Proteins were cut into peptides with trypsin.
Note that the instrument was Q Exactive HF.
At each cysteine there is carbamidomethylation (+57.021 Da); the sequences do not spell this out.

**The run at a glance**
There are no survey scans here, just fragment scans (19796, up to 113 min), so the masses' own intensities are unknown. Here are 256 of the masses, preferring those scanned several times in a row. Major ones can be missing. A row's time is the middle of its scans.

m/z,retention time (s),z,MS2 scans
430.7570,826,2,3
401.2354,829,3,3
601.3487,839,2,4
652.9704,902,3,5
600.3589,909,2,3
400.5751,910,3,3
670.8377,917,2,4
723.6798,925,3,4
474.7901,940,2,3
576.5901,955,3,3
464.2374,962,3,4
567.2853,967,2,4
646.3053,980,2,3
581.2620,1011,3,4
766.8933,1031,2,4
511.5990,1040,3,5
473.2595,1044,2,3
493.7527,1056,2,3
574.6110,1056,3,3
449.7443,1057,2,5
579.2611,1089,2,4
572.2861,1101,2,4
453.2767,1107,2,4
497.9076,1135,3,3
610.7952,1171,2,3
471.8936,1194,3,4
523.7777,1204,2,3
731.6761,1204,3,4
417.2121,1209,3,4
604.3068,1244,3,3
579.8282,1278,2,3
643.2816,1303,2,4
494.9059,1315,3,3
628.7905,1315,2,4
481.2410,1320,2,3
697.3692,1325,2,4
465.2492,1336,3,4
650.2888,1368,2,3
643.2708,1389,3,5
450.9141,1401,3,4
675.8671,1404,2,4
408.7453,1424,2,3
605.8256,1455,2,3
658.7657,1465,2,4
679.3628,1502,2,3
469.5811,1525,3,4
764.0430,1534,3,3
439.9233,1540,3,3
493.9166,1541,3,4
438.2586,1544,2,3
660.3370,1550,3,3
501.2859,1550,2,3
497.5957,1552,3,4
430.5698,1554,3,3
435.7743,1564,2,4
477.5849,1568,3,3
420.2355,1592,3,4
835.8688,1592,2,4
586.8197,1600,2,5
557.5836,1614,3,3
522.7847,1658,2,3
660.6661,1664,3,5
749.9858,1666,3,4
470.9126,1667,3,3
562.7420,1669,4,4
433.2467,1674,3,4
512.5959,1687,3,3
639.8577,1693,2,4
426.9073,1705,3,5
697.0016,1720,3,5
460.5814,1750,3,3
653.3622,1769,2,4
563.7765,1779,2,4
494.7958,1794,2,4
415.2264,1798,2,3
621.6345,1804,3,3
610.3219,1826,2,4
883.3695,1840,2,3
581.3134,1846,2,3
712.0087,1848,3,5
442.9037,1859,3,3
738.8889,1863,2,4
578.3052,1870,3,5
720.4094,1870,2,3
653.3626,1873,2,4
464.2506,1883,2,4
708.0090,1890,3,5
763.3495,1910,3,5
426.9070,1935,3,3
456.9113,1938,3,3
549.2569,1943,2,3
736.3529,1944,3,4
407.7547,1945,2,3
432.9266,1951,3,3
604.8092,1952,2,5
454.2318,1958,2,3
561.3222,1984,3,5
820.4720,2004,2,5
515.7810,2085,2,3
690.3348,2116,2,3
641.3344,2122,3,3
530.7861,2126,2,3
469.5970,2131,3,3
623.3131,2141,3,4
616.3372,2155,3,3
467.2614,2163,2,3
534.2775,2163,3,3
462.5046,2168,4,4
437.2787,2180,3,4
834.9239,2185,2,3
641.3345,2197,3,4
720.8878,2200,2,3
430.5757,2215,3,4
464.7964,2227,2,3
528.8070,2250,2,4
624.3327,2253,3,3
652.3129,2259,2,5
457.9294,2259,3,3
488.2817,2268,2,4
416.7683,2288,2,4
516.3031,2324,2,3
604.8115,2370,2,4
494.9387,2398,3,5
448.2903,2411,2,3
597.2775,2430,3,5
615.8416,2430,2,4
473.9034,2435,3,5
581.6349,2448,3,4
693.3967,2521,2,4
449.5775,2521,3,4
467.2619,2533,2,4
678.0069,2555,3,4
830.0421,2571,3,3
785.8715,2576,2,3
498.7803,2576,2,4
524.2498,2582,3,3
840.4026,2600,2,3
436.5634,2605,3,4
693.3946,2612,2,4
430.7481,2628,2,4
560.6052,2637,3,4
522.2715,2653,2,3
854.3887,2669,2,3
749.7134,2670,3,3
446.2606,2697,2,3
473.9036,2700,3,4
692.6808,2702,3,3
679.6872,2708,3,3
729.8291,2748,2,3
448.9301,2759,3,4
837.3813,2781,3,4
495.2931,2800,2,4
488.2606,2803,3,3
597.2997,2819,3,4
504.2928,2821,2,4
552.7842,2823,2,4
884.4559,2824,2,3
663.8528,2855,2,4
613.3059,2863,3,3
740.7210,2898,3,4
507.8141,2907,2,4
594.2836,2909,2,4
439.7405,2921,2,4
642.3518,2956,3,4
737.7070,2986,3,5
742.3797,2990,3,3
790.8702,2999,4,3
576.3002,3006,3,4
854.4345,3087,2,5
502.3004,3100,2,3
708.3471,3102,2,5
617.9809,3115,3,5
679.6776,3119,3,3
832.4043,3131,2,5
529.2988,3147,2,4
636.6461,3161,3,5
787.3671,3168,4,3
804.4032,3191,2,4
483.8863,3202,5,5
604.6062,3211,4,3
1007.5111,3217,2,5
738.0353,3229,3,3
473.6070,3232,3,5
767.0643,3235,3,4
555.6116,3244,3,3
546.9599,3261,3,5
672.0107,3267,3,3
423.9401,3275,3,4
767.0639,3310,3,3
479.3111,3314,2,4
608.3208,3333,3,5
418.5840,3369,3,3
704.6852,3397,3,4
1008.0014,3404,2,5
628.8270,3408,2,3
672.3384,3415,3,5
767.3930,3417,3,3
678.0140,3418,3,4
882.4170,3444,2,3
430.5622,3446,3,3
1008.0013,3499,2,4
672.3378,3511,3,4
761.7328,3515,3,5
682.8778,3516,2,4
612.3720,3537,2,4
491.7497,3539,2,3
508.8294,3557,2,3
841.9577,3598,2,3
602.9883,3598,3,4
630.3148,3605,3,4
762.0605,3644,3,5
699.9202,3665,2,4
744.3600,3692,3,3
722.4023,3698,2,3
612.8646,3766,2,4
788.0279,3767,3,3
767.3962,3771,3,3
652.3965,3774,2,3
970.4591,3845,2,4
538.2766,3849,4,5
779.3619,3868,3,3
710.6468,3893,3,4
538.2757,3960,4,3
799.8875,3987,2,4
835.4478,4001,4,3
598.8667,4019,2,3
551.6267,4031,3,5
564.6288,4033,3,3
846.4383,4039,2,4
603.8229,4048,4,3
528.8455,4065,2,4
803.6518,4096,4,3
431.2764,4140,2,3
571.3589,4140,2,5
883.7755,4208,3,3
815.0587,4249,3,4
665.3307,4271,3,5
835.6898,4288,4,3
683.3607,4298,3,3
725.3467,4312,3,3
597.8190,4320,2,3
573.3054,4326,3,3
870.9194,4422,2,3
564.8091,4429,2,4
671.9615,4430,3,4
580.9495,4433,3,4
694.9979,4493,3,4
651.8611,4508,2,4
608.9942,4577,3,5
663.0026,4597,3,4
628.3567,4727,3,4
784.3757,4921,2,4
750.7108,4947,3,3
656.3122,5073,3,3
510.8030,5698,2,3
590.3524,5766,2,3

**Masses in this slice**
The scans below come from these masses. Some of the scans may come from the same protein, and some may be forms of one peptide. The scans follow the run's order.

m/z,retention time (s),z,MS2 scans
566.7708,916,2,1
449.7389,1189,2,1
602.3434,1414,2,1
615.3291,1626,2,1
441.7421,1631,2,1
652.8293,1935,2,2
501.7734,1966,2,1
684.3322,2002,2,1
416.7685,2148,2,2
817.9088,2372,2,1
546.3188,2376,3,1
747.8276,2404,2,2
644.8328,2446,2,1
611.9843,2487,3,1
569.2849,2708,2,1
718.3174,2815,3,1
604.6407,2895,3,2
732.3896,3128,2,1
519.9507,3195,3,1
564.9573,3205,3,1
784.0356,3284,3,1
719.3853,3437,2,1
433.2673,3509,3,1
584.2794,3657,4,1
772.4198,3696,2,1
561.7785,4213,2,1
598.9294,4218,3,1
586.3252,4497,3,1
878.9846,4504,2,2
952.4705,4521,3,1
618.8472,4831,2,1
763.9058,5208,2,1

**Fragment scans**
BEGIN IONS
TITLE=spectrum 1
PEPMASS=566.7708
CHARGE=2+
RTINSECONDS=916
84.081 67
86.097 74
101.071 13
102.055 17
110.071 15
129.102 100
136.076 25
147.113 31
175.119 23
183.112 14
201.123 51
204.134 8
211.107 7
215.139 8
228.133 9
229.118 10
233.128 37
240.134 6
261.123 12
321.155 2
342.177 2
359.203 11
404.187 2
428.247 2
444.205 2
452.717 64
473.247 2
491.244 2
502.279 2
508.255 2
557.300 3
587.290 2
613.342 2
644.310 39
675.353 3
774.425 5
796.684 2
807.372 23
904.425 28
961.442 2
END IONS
Fragment ions: 102.055 a1, 136.076 immonium Y, 175.119 y1, 201.123 a2, 211.107 b2-H2O, 229.118 b2, 233.128 int. PY-CO, 261.123 int. PY, 342.177 y3-NH3, 359.203 y3, 404.187 y7++, 444.205 y8-NH3++, 452.717 y8++, 473.247 y4, 587.290 y5, 644.310 y6, 807.372 y7, 904.425 y8
Best match: EVPYGNNPSR
Reliability: 0.99

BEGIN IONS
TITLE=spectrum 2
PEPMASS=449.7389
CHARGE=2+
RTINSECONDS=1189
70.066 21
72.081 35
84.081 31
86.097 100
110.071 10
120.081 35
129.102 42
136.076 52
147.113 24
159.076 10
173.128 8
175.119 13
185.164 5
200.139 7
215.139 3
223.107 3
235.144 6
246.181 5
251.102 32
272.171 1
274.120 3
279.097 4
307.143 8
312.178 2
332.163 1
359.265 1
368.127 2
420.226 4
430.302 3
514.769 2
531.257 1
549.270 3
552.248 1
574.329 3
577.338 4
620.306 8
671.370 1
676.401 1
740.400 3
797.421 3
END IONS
Fragment ions: 72.081 immonium V, 84.081 immonium K-NH3, 86.097 immonium L/I, 129.102 y1-H2O, 136.076 immonium Y, 147.113 y1, 159.076 b2, 246.181 y2, 332.163 int. M(+15.99)AI, 359.265 y3, 368.127 int. GYM(+15.99), 430.302 y4, 577.338 y5, 676.401 y6-CH4SO, 740.400 y6, 797.421 y7
Best match: TGYM(+15.99)AIVK
Reliability: 0.99

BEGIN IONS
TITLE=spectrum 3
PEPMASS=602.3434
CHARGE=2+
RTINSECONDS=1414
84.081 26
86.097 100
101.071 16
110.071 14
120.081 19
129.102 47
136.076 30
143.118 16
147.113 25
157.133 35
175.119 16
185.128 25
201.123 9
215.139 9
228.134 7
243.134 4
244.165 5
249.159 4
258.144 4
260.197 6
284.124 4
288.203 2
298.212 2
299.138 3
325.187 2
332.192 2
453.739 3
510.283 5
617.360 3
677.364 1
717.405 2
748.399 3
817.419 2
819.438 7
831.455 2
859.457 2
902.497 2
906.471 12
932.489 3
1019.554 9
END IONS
Fragment ions: 84.081 immonium K-NH3, 86.097 immonium L/I, 129.102 y1-H2O, 147.113 y1, 157.133 a2, 185.128 b2, 201.123 int. LS, 215.139 int. EL-CO, 243.134 int. EL, 298.212 b3, 453.739 y8++, 510.283 y9++, 677.364 y5, 748.399 y6, 819.438 y7, 906.471 y8, 1019.554 y9
Best match: AILSAACELKK
Reliability: 0.98

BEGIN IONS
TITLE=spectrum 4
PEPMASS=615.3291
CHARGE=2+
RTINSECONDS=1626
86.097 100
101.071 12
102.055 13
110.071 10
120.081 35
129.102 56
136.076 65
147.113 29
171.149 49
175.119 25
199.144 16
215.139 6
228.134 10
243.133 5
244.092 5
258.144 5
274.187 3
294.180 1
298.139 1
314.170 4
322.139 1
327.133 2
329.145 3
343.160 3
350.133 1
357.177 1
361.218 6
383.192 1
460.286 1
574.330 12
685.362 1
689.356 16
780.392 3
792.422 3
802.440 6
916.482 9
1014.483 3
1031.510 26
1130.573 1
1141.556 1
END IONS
Fragment ions: 86.097 immonium L/I, 171.149 a2, 175.119 y1, 199.144 b2, 228.134 int. NL, 274.187 y2, 314.170 b3, 329.145 int. VDN, 343.160 int. DNL, 361.218 y3, 460.286 y4, 574.330 y5, 689.356 y6, 802.440 y7, 916.482 y8, 1014.483 y9-NH3, 1031.510 y9, 1130.573 y10
Best match: VVDNLDNVSVR
Reliability: 0.99

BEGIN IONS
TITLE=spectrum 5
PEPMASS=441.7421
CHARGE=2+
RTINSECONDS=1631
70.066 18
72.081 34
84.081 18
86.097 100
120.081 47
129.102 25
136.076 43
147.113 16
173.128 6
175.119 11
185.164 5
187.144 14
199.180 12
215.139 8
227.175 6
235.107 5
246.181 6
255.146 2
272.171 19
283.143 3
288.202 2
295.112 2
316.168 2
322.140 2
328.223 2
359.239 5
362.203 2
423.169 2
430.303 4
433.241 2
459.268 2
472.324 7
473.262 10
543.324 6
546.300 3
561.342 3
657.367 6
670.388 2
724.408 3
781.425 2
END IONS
Relative to scan 2, this peptide measures about 15.99 Da lighter. Shared peaks include scan 2's y1, y2 and y4. Shifted by that mass: scan 2's y5 to 561.342, y6 to 724.408, y7 to 781.425.
Fragment ions: 72.081 immonium V, 84.081 immonium K-NH3, 86.097 immonium L/I, 129.102 y1-H2O, 136.076 immonium Y, 147.113 y1, 246.181 y2, 295.112 int. YM, 316.168 int. MAI, 322.140 b3, 423.169 int. GYMA, 430.303 y4, 561.342 y5, 724.408 y6, 781.425 y7
Best match: TGYMAIVK
Reliability: 0.99

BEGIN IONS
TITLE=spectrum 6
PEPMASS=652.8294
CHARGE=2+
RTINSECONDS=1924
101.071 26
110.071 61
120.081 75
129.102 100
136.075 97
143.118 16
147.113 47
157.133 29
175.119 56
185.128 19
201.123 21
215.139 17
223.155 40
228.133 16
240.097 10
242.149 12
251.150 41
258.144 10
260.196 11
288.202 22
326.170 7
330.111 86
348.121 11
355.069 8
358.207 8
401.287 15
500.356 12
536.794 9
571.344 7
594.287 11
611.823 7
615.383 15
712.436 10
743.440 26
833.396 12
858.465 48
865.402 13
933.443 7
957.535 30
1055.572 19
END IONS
Fragment ions: 101.071 immonium Q, 175.119 y1, 288.202 y2, 330.111 b3-H2O, 348.121 b3, 401.287 y3, 500.356 y4, 615.383 y5, 743.440 y6, 858.465 y7, 957.535 y8
Best match: EAM(+15.99)VDQDVILR
Reliability: 0.99
Likely also present: HLVDEPQNLIK (2+, m/z 653.36): 147.113 y1, 251.150 b2, 260.196 y2, 594.287 b5, 712.436 y6, 933.443 b8, 1055.572 y9

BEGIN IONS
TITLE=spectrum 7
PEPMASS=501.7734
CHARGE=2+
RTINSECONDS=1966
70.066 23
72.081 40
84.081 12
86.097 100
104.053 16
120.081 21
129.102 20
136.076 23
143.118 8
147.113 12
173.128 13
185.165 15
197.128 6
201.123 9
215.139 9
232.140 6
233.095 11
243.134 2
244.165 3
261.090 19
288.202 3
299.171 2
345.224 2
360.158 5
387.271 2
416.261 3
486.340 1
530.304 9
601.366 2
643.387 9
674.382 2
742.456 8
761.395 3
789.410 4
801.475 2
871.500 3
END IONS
Fragment ions: 72.081 immonium V, 86.097 immonium L/I, 104.053 immonium M, 232.140 y2, 233.095 a2, 261.090 b2, 299.171 int. INA, 345.224 y3, 360.158 b3, 416.261 y4, 530.304 y5, 643.387 y6, 742.456 y7, 871.500 y8
Best match: MEVINAIGR
Reliability: 0.99

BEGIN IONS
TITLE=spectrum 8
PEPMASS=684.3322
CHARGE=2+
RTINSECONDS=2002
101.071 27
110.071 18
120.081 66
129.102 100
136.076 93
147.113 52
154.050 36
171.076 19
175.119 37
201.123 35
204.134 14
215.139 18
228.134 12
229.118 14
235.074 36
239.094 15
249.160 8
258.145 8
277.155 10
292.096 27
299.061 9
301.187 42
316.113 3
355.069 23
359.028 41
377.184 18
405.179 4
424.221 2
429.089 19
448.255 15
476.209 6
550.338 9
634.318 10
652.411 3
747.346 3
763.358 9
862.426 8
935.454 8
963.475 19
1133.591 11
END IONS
Fragment ions: 120.081 immonium F, 129.102 y1-H2O, 147.113 y1, 171.076 b2-CH4SO, 204.134 y2, 235.074 b2, 292.096 b3, 301.187 y3, 316.113 int. EGE, 377.184 a4, 405.179 b4, 448.255 y4, 634.318 y6, 763.358 y7, 862.426 y8, 963.475 y9, 1133.591 y11
Best match: SM(+15.99)GITVEGEFPGK
Reliability: 0.99

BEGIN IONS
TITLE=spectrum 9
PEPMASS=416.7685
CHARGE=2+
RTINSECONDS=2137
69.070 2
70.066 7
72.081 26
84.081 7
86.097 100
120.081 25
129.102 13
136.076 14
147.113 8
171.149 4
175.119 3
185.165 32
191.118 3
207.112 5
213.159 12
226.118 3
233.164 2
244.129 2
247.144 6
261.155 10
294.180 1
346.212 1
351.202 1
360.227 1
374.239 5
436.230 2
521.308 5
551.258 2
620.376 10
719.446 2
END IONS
Fragment ions: 72.081 immonium V, 84.081 immonium K-NH3, 86.097 immonium L/I, 120.081 immonium F, 129.102 y1-H2O, 147.113 y1, 185.165 a2, 213.159 b2, 244.129 y2-NH3, 247.144 int. VF, 261.155 y2, 346.212 int. VVF, 360.227 y6++, 374.239 y3, 521.308 y4, 620.376 y5, 719.446 y6
Best match: LVVFLNK
Reliability: 0.99

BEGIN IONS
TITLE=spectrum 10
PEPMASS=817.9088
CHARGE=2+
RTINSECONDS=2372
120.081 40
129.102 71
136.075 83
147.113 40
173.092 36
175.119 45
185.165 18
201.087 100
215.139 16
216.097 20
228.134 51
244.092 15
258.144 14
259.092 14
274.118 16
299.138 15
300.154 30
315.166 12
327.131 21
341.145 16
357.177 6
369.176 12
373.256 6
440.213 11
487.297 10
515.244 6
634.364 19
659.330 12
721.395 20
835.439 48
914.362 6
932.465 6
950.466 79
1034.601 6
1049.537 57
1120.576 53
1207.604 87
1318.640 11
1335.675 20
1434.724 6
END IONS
Fragment ions: 120.081 immonium F, 173.092 a2, 175.119 y1, 201.087 b2, 216.097 int. QS, 228.134 int. VQ, 258.144 int. SAV, 300.154 b3, 315.166 int. VQS, 357.177 int. EVQ, 373.256 y3, 487.297 y4, 515.244 b5, 634.364 y5, 659.330 y12-H2O++, 721.395 y6, 835.439 y7, 950.466 y8, 1049.537 y9, 1120.576 y10, 1207.604 y11, 1318.640 y12-NH3, 1434.724 y13
Best match: AEVQSAVDNSFNVVR
Reliability: 0.99

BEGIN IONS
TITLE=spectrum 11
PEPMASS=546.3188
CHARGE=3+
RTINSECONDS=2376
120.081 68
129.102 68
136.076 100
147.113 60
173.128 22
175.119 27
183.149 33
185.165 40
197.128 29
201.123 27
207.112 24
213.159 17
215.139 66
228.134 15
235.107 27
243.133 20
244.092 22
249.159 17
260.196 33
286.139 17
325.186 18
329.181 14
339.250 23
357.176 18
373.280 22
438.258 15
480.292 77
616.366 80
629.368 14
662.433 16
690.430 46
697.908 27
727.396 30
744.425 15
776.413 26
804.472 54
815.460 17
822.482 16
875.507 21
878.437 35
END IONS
Fragment ions: 129.102 y1-H2O, 147.113 y1, 185.165 int. LV-CO, 213.159 int. LV, 215.139 a2, 228.134 int. IN, 243.133 b2, 244.092 int. AGD, 260.196 y2, 286.139 int. GDL, 325.186 int. PIN, 357.176 int. AGDL, 373.280 y3, 438.258 b8-H2O++, 480.292 b4-H2O, 616.366 y6, 690.430 b6-H2O, 697.908 y13++, 727.396 y7-NH3, 744.425 y7, 804.472 b7-H2O, 815.460 y8, 822.482 b7, 875.507 b8-H2O
Best match: ELVRPINAQAGDLLK
Reliability: 0.99

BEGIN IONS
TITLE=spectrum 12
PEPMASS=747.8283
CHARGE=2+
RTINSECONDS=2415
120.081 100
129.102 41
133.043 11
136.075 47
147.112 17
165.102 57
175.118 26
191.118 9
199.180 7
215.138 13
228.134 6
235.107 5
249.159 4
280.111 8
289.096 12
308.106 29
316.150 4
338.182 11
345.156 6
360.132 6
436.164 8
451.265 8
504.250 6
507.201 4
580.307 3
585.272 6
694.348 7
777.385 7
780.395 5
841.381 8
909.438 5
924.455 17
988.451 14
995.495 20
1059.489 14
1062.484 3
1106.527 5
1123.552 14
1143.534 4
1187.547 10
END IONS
Fragment ions: 120.081 immonium F, 133.043 immonium C(cam), 136.075 immonium Y, 175.118 y1, 280.111 a2, 289.096 int. CQ, 308.106 b2, 338.182 y2, 360.132 int. CQA, 436.164 b3, 451.265 y3, 507.201 b4, 580.307 y4, 585.272 y9-H2O++, 694.348 y5, 777.385 y6-CH4SO, 841.381 y6, 924.455 y7-CH4SO, 988.451 y7, 995.495 y8-CH4SO, 1059.489 y8, 1123.552 y9-CH4SO, 1187.547 y9
Best match: FCQAFM(+15.99)NELYR
Reliability: 0.99

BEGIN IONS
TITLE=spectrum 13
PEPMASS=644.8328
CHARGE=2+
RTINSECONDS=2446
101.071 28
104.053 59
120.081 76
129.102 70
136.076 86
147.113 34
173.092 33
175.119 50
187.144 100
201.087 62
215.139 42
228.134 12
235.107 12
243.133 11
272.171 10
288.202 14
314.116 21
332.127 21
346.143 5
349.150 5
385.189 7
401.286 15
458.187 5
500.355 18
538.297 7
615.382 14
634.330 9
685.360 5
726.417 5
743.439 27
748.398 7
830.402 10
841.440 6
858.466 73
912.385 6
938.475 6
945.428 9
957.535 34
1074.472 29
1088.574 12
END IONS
Against scan 6, the neutral mass is about 15.99 Da lighter. Shared peaks include that scan's y1, y2, y3, y4, y5, y6, y7 and y8. Shifted by that mass: that scan's b3 to 332.127.
Fragment ions: 101.071 immonium Q, 104.053 immonium M, 173.092 a2, 175.119 y1, 201.087 b2, 288.202 y2, 314.116 b3-H2O, 332.127 b3, 346.143 int. MVD, 401.286 y3, 458.187 int. VDQD, 500.355 y4, 615.382 y5, 726.417 y6-NH3, 743.439 y6, 841.440 y7-NH3, 858.466 y7, 957.535 y8, 1088.574 y9
Best match: EAMVDQDVILR
Reliability: 0.99

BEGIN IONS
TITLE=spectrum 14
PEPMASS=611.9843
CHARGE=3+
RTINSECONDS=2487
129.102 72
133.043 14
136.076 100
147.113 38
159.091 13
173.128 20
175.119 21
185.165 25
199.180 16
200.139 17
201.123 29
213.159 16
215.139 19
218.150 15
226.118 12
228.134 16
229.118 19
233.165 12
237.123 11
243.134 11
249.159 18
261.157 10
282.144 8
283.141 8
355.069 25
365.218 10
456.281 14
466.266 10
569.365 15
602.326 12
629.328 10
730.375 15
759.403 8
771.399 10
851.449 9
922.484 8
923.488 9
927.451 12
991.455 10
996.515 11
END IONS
Fragment ions: 129.102 y1-H2O, 133.043 immonium C(cam), 136.076 immonium Y, 147.113 y1, 200.139 y2-H2O, 201.123 y2-NH3, 218.150 y2, 365.218 y3, 456.281 b4, 466.266 y4, 569.365 b5, 629.328 y5, 730.375 y6, 927.451 y9-CH4SO, 991.455 y9
Best match: VDKLILCGGM(+15.99)TYTFAK with an M+1 precursor
Reliability: 0.99

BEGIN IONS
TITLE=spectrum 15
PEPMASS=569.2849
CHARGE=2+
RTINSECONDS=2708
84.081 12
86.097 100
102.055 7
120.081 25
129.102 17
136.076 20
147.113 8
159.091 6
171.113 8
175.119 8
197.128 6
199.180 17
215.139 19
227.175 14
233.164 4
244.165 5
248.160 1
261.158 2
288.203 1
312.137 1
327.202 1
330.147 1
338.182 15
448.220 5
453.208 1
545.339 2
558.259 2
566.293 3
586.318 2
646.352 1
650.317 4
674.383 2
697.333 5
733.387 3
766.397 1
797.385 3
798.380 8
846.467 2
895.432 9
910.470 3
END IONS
Fragment ions: 86.097 immonium L/I, 102.055 a1, 136.076 immonium Y, 175.119 y1, 215.139 a2, 312.137 int. PTM-H2O, 330.147 int. PTM, 338.182 y2, 448.220 y7++, 453.208 y3, 558.259 int. PTMLD, 566.293 y4, 697.333 y5, 798.380 y6, 895.432 y7
Best match: EIPTMLDYR
Reliability: 0.98

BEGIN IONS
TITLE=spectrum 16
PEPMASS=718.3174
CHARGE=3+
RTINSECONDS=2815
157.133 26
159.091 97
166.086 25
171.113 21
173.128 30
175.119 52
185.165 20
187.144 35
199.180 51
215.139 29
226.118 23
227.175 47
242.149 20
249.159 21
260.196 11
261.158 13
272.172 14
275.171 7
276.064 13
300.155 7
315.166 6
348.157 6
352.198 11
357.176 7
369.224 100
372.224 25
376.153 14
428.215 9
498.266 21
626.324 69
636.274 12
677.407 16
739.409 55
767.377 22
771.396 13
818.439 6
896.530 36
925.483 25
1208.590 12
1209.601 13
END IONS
Fragment ions: 159.091 immonium W, 175.119 y1, 242.149 int. IQ, 272.172 y2, 276.064 int. CD, 348.157 a3, 352.198 y3-NH3, 369.224 y3, 376.153 b3, 498.266 y4, 626.324 y5, 636.274 b5, 739.409 y6, 925.483 y7
Best match: VM(+15.99)ELM(+15.99)DTCDTWIQEPPR
Reliability: 0.99

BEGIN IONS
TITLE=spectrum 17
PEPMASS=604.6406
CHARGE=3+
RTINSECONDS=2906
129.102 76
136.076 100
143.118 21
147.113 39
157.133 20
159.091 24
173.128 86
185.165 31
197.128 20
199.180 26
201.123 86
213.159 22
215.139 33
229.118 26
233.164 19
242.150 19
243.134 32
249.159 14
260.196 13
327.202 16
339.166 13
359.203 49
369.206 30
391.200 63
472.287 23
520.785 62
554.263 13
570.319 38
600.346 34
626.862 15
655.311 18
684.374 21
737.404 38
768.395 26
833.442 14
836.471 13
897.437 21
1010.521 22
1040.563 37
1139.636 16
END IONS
Fragment ions: 359.203 y3, 369.206 y6++, 472.287 y4, 520.785 y9++, 570.319 y10++, 600.346 y5, 626.862 y11++, 684.374 y12++, 737.404 y6, 836.471 y7, 1040.563 y9, 1139.636 y10
Best match: DSNQDLVGFVHQIPSR
Reliability: 0.99

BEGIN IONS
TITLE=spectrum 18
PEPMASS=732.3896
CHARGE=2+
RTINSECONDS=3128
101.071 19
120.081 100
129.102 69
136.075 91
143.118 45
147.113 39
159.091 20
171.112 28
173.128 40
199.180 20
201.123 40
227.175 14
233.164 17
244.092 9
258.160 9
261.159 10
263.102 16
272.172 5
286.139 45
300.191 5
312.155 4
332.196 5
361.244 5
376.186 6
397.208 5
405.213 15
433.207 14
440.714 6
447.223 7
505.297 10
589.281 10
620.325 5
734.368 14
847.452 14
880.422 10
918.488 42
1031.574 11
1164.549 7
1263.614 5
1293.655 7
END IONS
Fragment ions: 120.081 immonium F, 129.102 y1-H2O, 143.118 a2, 147.113 y1, 171.112 b2, 233.164 int. FI-CO, 261.159 int. FI, 263.102 int. DF, 286.139 b3, 332.196 int. FIA, 361.244 y3, 376.186 int. DFI, 405.213 a4, 433.207 b4, 447.223 int. DFIA, 505.297 y5, 620.325 y6, 734.368 y7, 847.452 y8, 918.488 y9, 1031.574 y10, 1293.655 y12
Best match: AVDFIALNDGSTIK
Reliability: 0.99

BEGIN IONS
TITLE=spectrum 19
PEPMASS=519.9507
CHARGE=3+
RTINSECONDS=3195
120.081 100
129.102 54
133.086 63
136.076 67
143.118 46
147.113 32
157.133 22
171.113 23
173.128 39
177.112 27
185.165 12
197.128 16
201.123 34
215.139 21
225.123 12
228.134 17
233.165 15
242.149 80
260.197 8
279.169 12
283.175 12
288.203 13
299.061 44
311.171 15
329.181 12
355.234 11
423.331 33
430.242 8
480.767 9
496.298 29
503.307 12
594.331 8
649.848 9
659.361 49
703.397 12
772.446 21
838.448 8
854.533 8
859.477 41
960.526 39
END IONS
Fragment ions: 136.076 immonium Y, 228.134 int. GGL, 242.149 b3, 288.203 y2, 329.181 int. GGLT, 430.242 y7++, 480.767 y8++, 496.298 y4, 594.331 y11++, 649.848 y12-H2O++, 659.361 y5, 772.446 y6, 859.477 y7, 960.526 y8
Best match: AGIEGGLTSLYAHLR
Reliability: 0.99

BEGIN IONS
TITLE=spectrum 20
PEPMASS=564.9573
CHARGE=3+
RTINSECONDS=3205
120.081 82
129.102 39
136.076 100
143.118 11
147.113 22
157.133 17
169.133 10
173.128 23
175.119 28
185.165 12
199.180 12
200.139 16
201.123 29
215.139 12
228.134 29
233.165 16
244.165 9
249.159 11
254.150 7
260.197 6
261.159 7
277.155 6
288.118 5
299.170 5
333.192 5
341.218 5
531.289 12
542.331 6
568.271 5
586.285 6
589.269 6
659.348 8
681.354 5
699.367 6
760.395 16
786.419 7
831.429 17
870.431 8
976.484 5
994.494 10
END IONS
Fragment ions: 136.076 immonium Y, 175.119 y1, 288.118 int. TDA, 299.170 b3, 531.289 y4, 568.271 b6-H2O, 586.285 b6, 659.348 y5, 681.354 b7-H2O, 699.367 b7, 760.395 y6, 831.429 y7, 976.484 y8-H2O, 994.494 y8
Best match: QGITDALYATQNLER
Reliability: 0.99

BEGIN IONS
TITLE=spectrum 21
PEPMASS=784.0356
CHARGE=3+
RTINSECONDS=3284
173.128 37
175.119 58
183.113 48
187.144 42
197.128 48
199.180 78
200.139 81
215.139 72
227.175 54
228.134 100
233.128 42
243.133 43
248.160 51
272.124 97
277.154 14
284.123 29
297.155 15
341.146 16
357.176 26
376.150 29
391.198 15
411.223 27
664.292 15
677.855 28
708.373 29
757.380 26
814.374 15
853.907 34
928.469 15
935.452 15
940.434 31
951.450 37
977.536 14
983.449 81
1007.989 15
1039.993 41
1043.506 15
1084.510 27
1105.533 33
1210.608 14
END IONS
Fragment ions: 248.160 y2, 272.124 b3, 376.150 int. LM(+15.99)D, 391.198 int. DFK, 411.223 y3, 814.374 y6, 853.907 y13++, 951.450 y16-CH4SO++, 983.449 y16++, 1007.989 y17-CH4SO++, 1039.993 y17++
Best match: AAELSGDFKELM(+15.99)DLCDKYTK
Reliability: 0.90

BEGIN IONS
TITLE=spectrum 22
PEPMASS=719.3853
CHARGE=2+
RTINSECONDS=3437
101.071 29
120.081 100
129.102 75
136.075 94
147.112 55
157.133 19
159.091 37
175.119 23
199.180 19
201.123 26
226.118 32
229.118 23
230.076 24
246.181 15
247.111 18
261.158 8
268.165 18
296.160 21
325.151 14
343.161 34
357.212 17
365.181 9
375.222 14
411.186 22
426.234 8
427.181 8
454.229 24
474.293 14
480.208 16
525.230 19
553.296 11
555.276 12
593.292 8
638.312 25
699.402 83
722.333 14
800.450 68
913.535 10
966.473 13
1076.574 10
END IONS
Fragment ions: 101.071 immonium Q, 129.102 y1-H2O, 147.112 y1, 246.181 y2, 268.165 a3, 296.160 b3, 343.161 int. LDN, 357.212 y3-H2O, 375.222 y3, 411.186 b4, 426.234 int. NITP, 454.229 int. PQVE, 474.293 y4, 525.230 b5, 553.296 int. PQVEV, 638.312 b6, 699.402 y6, 722.333 b7-NH3, 800.450 y7, 913.535 y8
Best match: (-17.03)-QALDNITPQVEVK
Reliability: 0.99

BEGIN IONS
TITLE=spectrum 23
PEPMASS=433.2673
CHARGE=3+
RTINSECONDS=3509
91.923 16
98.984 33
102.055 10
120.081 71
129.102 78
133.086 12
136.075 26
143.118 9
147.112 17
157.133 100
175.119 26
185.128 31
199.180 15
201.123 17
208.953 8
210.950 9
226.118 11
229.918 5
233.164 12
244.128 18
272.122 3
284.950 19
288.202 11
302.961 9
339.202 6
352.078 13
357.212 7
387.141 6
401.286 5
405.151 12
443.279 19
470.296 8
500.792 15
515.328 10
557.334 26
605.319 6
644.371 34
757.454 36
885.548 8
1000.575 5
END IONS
Fragment ions: 102.055 immonium E, 157.133 a2, 175.119 y1, 185.128 b2, 244.128 int. DK, 288.202 y2, 357.212 int. LDK, 443.279 y7++, 470.296 int. LLDK, 500.792 y8++, 515.328 y4, 557.334 y9++, 644.371 y5, 757.454 y6, 885.548 y7, 1000.575 y8
Best match: ALLDKIEQVIR
Reliability: 0.99

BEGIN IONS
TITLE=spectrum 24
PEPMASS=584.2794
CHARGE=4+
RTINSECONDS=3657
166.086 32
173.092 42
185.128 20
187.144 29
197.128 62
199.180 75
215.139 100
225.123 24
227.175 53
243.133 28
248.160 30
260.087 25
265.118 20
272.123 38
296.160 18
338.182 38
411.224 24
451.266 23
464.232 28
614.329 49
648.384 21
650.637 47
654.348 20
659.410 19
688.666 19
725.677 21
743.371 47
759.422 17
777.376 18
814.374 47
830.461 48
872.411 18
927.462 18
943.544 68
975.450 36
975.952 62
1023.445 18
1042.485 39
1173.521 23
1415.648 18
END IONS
Compared with scan 21, this peptide measures about 16.00 Da lighter. Shared peaks include that scan's b3, y2, y3 and y6. Moved by the same mass, divided by the ion's charge: scan 21's y16++ to 975.450.
Fragment ions: 248.160 y2, 260.087 int. SGD, 272.123 b3, 411.224 y3, 464.232 y7++, 650.637 y16+++, 654.348 y5, 814.374 y6, 927.462 y7, 975.450 y16++, 975.952 y16++ isotope, 1042.485 y8, 1173.521 y9, 1415.648 y11
Best match: AAELSGDFKELMDLCDKYTK
Reliability: 0.99

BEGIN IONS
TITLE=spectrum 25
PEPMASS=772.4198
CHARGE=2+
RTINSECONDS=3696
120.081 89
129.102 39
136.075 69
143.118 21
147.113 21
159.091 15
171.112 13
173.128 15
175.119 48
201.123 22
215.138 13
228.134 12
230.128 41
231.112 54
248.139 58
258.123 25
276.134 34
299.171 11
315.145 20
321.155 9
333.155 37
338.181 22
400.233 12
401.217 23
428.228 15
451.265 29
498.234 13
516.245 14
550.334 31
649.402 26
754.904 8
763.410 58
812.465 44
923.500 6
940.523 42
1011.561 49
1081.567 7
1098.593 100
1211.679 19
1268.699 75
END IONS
Fragment ions: 120.081 immonium F, 136.075 immonium Y, 143.118 int. GL-CO, 171.112 int. GL, 173.128 int. LS-CO, 175.119 y1, 201.123 int. LS, 248.139 a2, 258.123 b2-H2O, 276.134 b2, 315.145 b3-H2O, 321.155 y2-NH3, 333.155 b3, 338.181 y2, 428.228 b4-H2O, 451.265 y3, 516.245 b5-NH3, 550.334 y4, 649.402 y5, 763.410 prec-H2O++, 812.465 y6, 923.500 y7-NH3, 940.523 y7, 1011.561 y8, 1081.567 y9-NH3, 1098.593 y9, 1211.679 y10, 1268.699 y11
Best match: QFGLSAQYVVLYR
Reliability: 0.99

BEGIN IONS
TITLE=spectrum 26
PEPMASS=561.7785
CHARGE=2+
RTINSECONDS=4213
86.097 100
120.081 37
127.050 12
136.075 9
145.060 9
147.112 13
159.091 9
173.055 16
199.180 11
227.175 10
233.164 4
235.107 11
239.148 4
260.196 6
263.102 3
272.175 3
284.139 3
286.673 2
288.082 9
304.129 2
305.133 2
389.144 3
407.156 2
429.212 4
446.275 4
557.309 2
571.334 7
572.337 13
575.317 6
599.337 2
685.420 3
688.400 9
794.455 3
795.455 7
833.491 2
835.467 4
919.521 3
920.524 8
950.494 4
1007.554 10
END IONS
Fragment ions: 86.097 immonium L/I, 120.081 immonium F, 145.060 a2, 147.112 y1, 159.091 immonium W, 173.055 b2, 235.107 int. DF-CO, 260.196 y2, 263.102 int. DF, 288.082 b3, 429.212 int. LEW, 446.275 y3, 557.309 y4-H2O, 575.317 y4, 688.400 y5, 835.467 y6, 950.494 y7
Best match: GDDFLEWIK
Reliability: 0.99

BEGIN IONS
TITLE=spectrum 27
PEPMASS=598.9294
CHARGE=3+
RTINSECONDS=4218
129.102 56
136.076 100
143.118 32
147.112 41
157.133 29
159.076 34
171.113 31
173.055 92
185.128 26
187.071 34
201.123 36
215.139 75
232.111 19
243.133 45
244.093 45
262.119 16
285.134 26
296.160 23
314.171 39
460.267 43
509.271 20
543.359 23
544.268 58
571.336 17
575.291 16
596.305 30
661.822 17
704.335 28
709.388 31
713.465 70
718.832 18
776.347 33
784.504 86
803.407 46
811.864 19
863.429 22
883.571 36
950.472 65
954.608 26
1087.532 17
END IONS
Fragment ions: 173.055 b2, 244.093 b3, 460.267 y3, 544.268 y8++, 575.291 y4, 704.335 y5, 718.832 y11++, 776.347 y12++, 803.407 y6, 811.864 y13++, 950.472 y7, 1087.532 y8
Best match: DGADDSFHFVEDWVR
Reliability: 0.99

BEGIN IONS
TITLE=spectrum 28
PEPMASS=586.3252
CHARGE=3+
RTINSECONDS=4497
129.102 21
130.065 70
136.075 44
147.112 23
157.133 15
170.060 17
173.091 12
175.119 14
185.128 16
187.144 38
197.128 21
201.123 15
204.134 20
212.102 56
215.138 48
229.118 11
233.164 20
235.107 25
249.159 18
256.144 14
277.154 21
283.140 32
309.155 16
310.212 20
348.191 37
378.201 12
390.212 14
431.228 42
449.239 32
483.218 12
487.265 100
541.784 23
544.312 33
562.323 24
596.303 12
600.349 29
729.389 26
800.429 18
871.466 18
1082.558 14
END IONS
Fragment ions: 129.102 y1-H2O, 136.075 immonium Y, 147.112 y1, 157.133 int. AI-CO, 185.128 int. AI, 187.144 a2, 197.128 b2-H2O, 204.134 y2, 212.102 int. PN, 215.138 b2, 235.107 int. YA, 249.159 int. IY-CO, 277.154 int. IY, 283.140 int. PNA, 310.212 b3-H2O, 348.191 int. IYA, 378.201 int. TIY, 390.212 y3, 449.239 int. TIYA, 483.218 int. PNAAE, 487.265 y4, 541.784 y10++, 544.312 b5-H2O, 562.323 b5, 596.303 int. PNAAEL, 600.349 y5, 729.389 y6, 800.429 y7, 871.466 y8, 1082.558 y10
Best match: ITIYAIPNAAELPWGK
Reliability: 0.99

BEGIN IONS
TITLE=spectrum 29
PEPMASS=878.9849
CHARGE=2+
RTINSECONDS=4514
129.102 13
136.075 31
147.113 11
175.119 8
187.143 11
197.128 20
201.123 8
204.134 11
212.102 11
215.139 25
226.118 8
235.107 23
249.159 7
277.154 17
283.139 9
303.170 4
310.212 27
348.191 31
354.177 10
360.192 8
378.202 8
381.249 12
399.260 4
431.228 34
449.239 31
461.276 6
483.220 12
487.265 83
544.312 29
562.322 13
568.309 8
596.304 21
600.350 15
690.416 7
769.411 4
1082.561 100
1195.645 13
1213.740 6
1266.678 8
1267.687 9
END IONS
The same neutral mass as scan 28, at another charge and at about the same time. Recurring here: scan 28's b2, b5, y1, y2, y4, y5 and y10.
Fragment ions: 129.102 y1-H2O, 136.075 immonium Y, 147.113 y1, 187.143 a2, 197.128 b2-H2O, 204.134 y2, 212.102 int. PN, 215.139 b2, 235.107 int. YA, 249.159 int. IY-CO, 277.154 int. IY, 283.139 int. PNA, 310.212 b3-H2O, 348.191 int. IYA, 354.177 int. PNAA, 360.192 int. TIY-H2O, 378.202 int. TIY, 449.239 int. TIYA, 461.276 int. IYAI, 483.220 int. PNAAE, 487.265 y4, 544.312 b5-H2O, 562.322 b5, 596.304 int. PNAAEL, 600.350 y5, 1082.561 y10, 1195.645 y11, 1266.678 y12, 1267.687 y12 isotope
Best match: ITIYAIPNAAELPWGK
Reliability: 0.99

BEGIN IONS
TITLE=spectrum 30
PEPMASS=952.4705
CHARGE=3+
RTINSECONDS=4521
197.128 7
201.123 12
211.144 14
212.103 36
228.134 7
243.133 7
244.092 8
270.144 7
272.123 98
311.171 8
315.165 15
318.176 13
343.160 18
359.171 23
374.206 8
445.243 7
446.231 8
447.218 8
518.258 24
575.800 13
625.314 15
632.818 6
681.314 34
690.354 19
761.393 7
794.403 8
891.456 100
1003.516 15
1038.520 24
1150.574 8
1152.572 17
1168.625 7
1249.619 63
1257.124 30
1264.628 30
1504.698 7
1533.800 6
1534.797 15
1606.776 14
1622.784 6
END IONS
Fragment ions: 211.144 int. PI, 212.103 int. NP, 243.133 int. LE, 244.092 int. EN, 272.123 b3, 311.171 int. PGGV, 315.165 a4, 318.176 y3, 343.160 b4, 359.171 int. FNP, 374.206 int. PIY, 445.243 int. PIYA, 446.231 y8++, 447.218 y4, 518.258 y5, 625.314 y11++, 681.314 y6, 794.403 y7, 891.456 y8, 1038.520 y9, 1152.572 y10, 1249.619 y11, 1257.124 y23++, 1606.776 b16
Best match: GVDAPGGVLEHALEFNPNFPIYAENGK
Reliability: 0.90

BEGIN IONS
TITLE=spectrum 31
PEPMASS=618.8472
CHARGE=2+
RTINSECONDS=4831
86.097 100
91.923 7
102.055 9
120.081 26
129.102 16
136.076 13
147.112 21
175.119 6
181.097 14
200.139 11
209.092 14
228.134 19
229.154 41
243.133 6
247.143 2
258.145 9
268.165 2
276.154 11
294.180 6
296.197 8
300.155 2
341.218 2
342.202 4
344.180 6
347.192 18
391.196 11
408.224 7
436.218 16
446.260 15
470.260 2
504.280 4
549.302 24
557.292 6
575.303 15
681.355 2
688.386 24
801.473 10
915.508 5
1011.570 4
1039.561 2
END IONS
Fragment ions: 86.097 immonium L/I, 102.055 immonium E, 129.102 y1-H2O, 147.112 y1, 181.097 a2, 200.139 int. LN-CO, 209.092 b2, 228.134 int. LN, 243.133 int. LE, 258.145 y2-H2O, 276.154 y2, 294.180 a3, 300.155 int. EVA, 341.218 int. LNL, 342.202 int. LEV, 347.192 y3, 408.224 a4, 436.218 b4, 446.260 y4, 470.260 int. NLLE, 549.302 b5, 557.292 y5-H2O, 575.303 y5, 688.386 y6, 801.473 y7, 915.508 y8, 1011.570 y9-NH3
Best match: (-17.03)-QPLNLLEVAEK
Reliability: 0.99

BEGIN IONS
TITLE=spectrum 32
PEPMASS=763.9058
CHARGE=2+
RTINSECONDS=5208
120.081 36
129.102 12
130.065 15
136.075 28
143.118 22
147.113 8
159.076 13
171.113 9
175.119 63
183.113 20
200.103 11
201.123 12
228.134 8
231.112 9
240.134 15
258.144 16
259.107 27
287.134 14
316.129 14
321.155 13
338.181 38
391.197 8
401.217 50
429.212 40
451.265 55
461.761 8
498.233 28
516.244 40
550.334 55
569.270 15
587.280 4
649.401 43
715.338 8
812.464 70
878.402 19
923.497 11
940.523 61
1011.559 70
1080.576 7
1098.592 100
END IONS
Against scan 25, the neutral mass is about 17.03 Da lighter. Shared peaks include scan 25's y2, y3, y4, y5, y6, y7, y8 and y9. Moved by the same mass: scan 25's b2 to 259.107, b3 to 316.129.
Fragment ions: 120.081 immonium F, 136.075 immonium Y, 143.118 int. GL-CO, 159.076 int. SA, 171.113 int. GL, 175.119 y1, 183.113 int. LS-H2O, 200.103 int. AQ, 201.123 int. LS, 231.112 a2, 240.134 int. GLS-H2O, 258.144 int. GLS, 259.107 b2, 287.134 int. SAQ, 316.129 b3, 321.155 y2-NH3, 338.181 y2, 391.197 int. QYV, 401.217 a4, 429.212 b4, 451.265 y3, 498.233 b5-H2O, 516.244 b5, 550.334 y4, 569.270 b6-H2O, 587.280 b6, 649.401 y5, 715.338 b7, 812.464 y6, 878.402 b8, 923.497 y7-NH3, 940.523 y7, 1011.559 y8, 1080.576 y9-H2O, 1098.592 y9
Best match: (-17.03)-QFGLSAQYVVLYR
Reliability: 0.99

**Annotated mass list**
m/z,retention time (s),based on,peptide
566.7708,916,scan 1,EVPYGNNPSR
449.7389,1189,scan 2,TGYM(+15.99)AIVK
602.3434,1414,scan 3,AILSAACELKK
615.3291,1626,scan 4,VVDNLDNVSVR
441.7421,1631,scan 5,TGYMAIVK
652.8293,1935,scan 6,EAM(+15.99)VDQDVILR
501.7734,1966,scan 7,MEVINAIGR
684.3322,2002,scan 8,SM(+15.99)GITVEGEFPGK
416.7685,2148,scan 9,LVVFLNK
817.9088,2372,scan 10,AEVQSAVDNSFNVVR
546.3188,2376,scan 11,ELVRPINAQAGDLLK
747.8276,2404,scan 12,FCQAFM(+15.99)NELYR
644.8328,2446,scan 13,EAMVDQDVILR
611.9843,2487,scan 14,VDKLILCGGM(+15.99)TYTFAK with an M+1 precursor
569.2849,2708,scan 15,EIPTMLDYR
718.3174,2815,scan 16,VM(+15.99)ELM(+15.99)DTCDTWIQEPPR
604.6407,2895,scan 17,DSNQDLVGFVHQIPSR
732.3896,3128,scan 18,AVDFIALNDGSTIK
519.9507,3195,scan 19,AGIEGGLTSLYAHLR
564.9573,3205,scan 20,QGITDALYATQNLER
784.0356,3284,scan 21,AAELSGDFKELM(+15.99)DLCDKYTK
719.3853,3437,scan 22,(-17.03)-QALDNITPQVEVK
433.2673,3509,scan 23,ALLDKIEQVIR
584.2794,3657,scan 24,AAELSGDFKELMDLCDKYTK
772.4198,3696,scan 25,QFGLSAQYVVLYR
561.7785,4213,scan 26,GDDFLEWIK
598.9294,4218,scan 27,DGADDSFHFVEDWVR
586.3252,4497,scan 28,ITIYAIPNAAELPWGK
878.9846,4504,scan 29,ITIYAIPNAAELPWGK
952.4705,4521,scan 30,GVDAPGGVLEHALEFNPNFPIYAENGK
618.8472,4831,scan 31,(-17.03)-QPLNLLEVAEK
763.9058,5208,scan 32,(-17.03)-QFGLSAQYVVLYR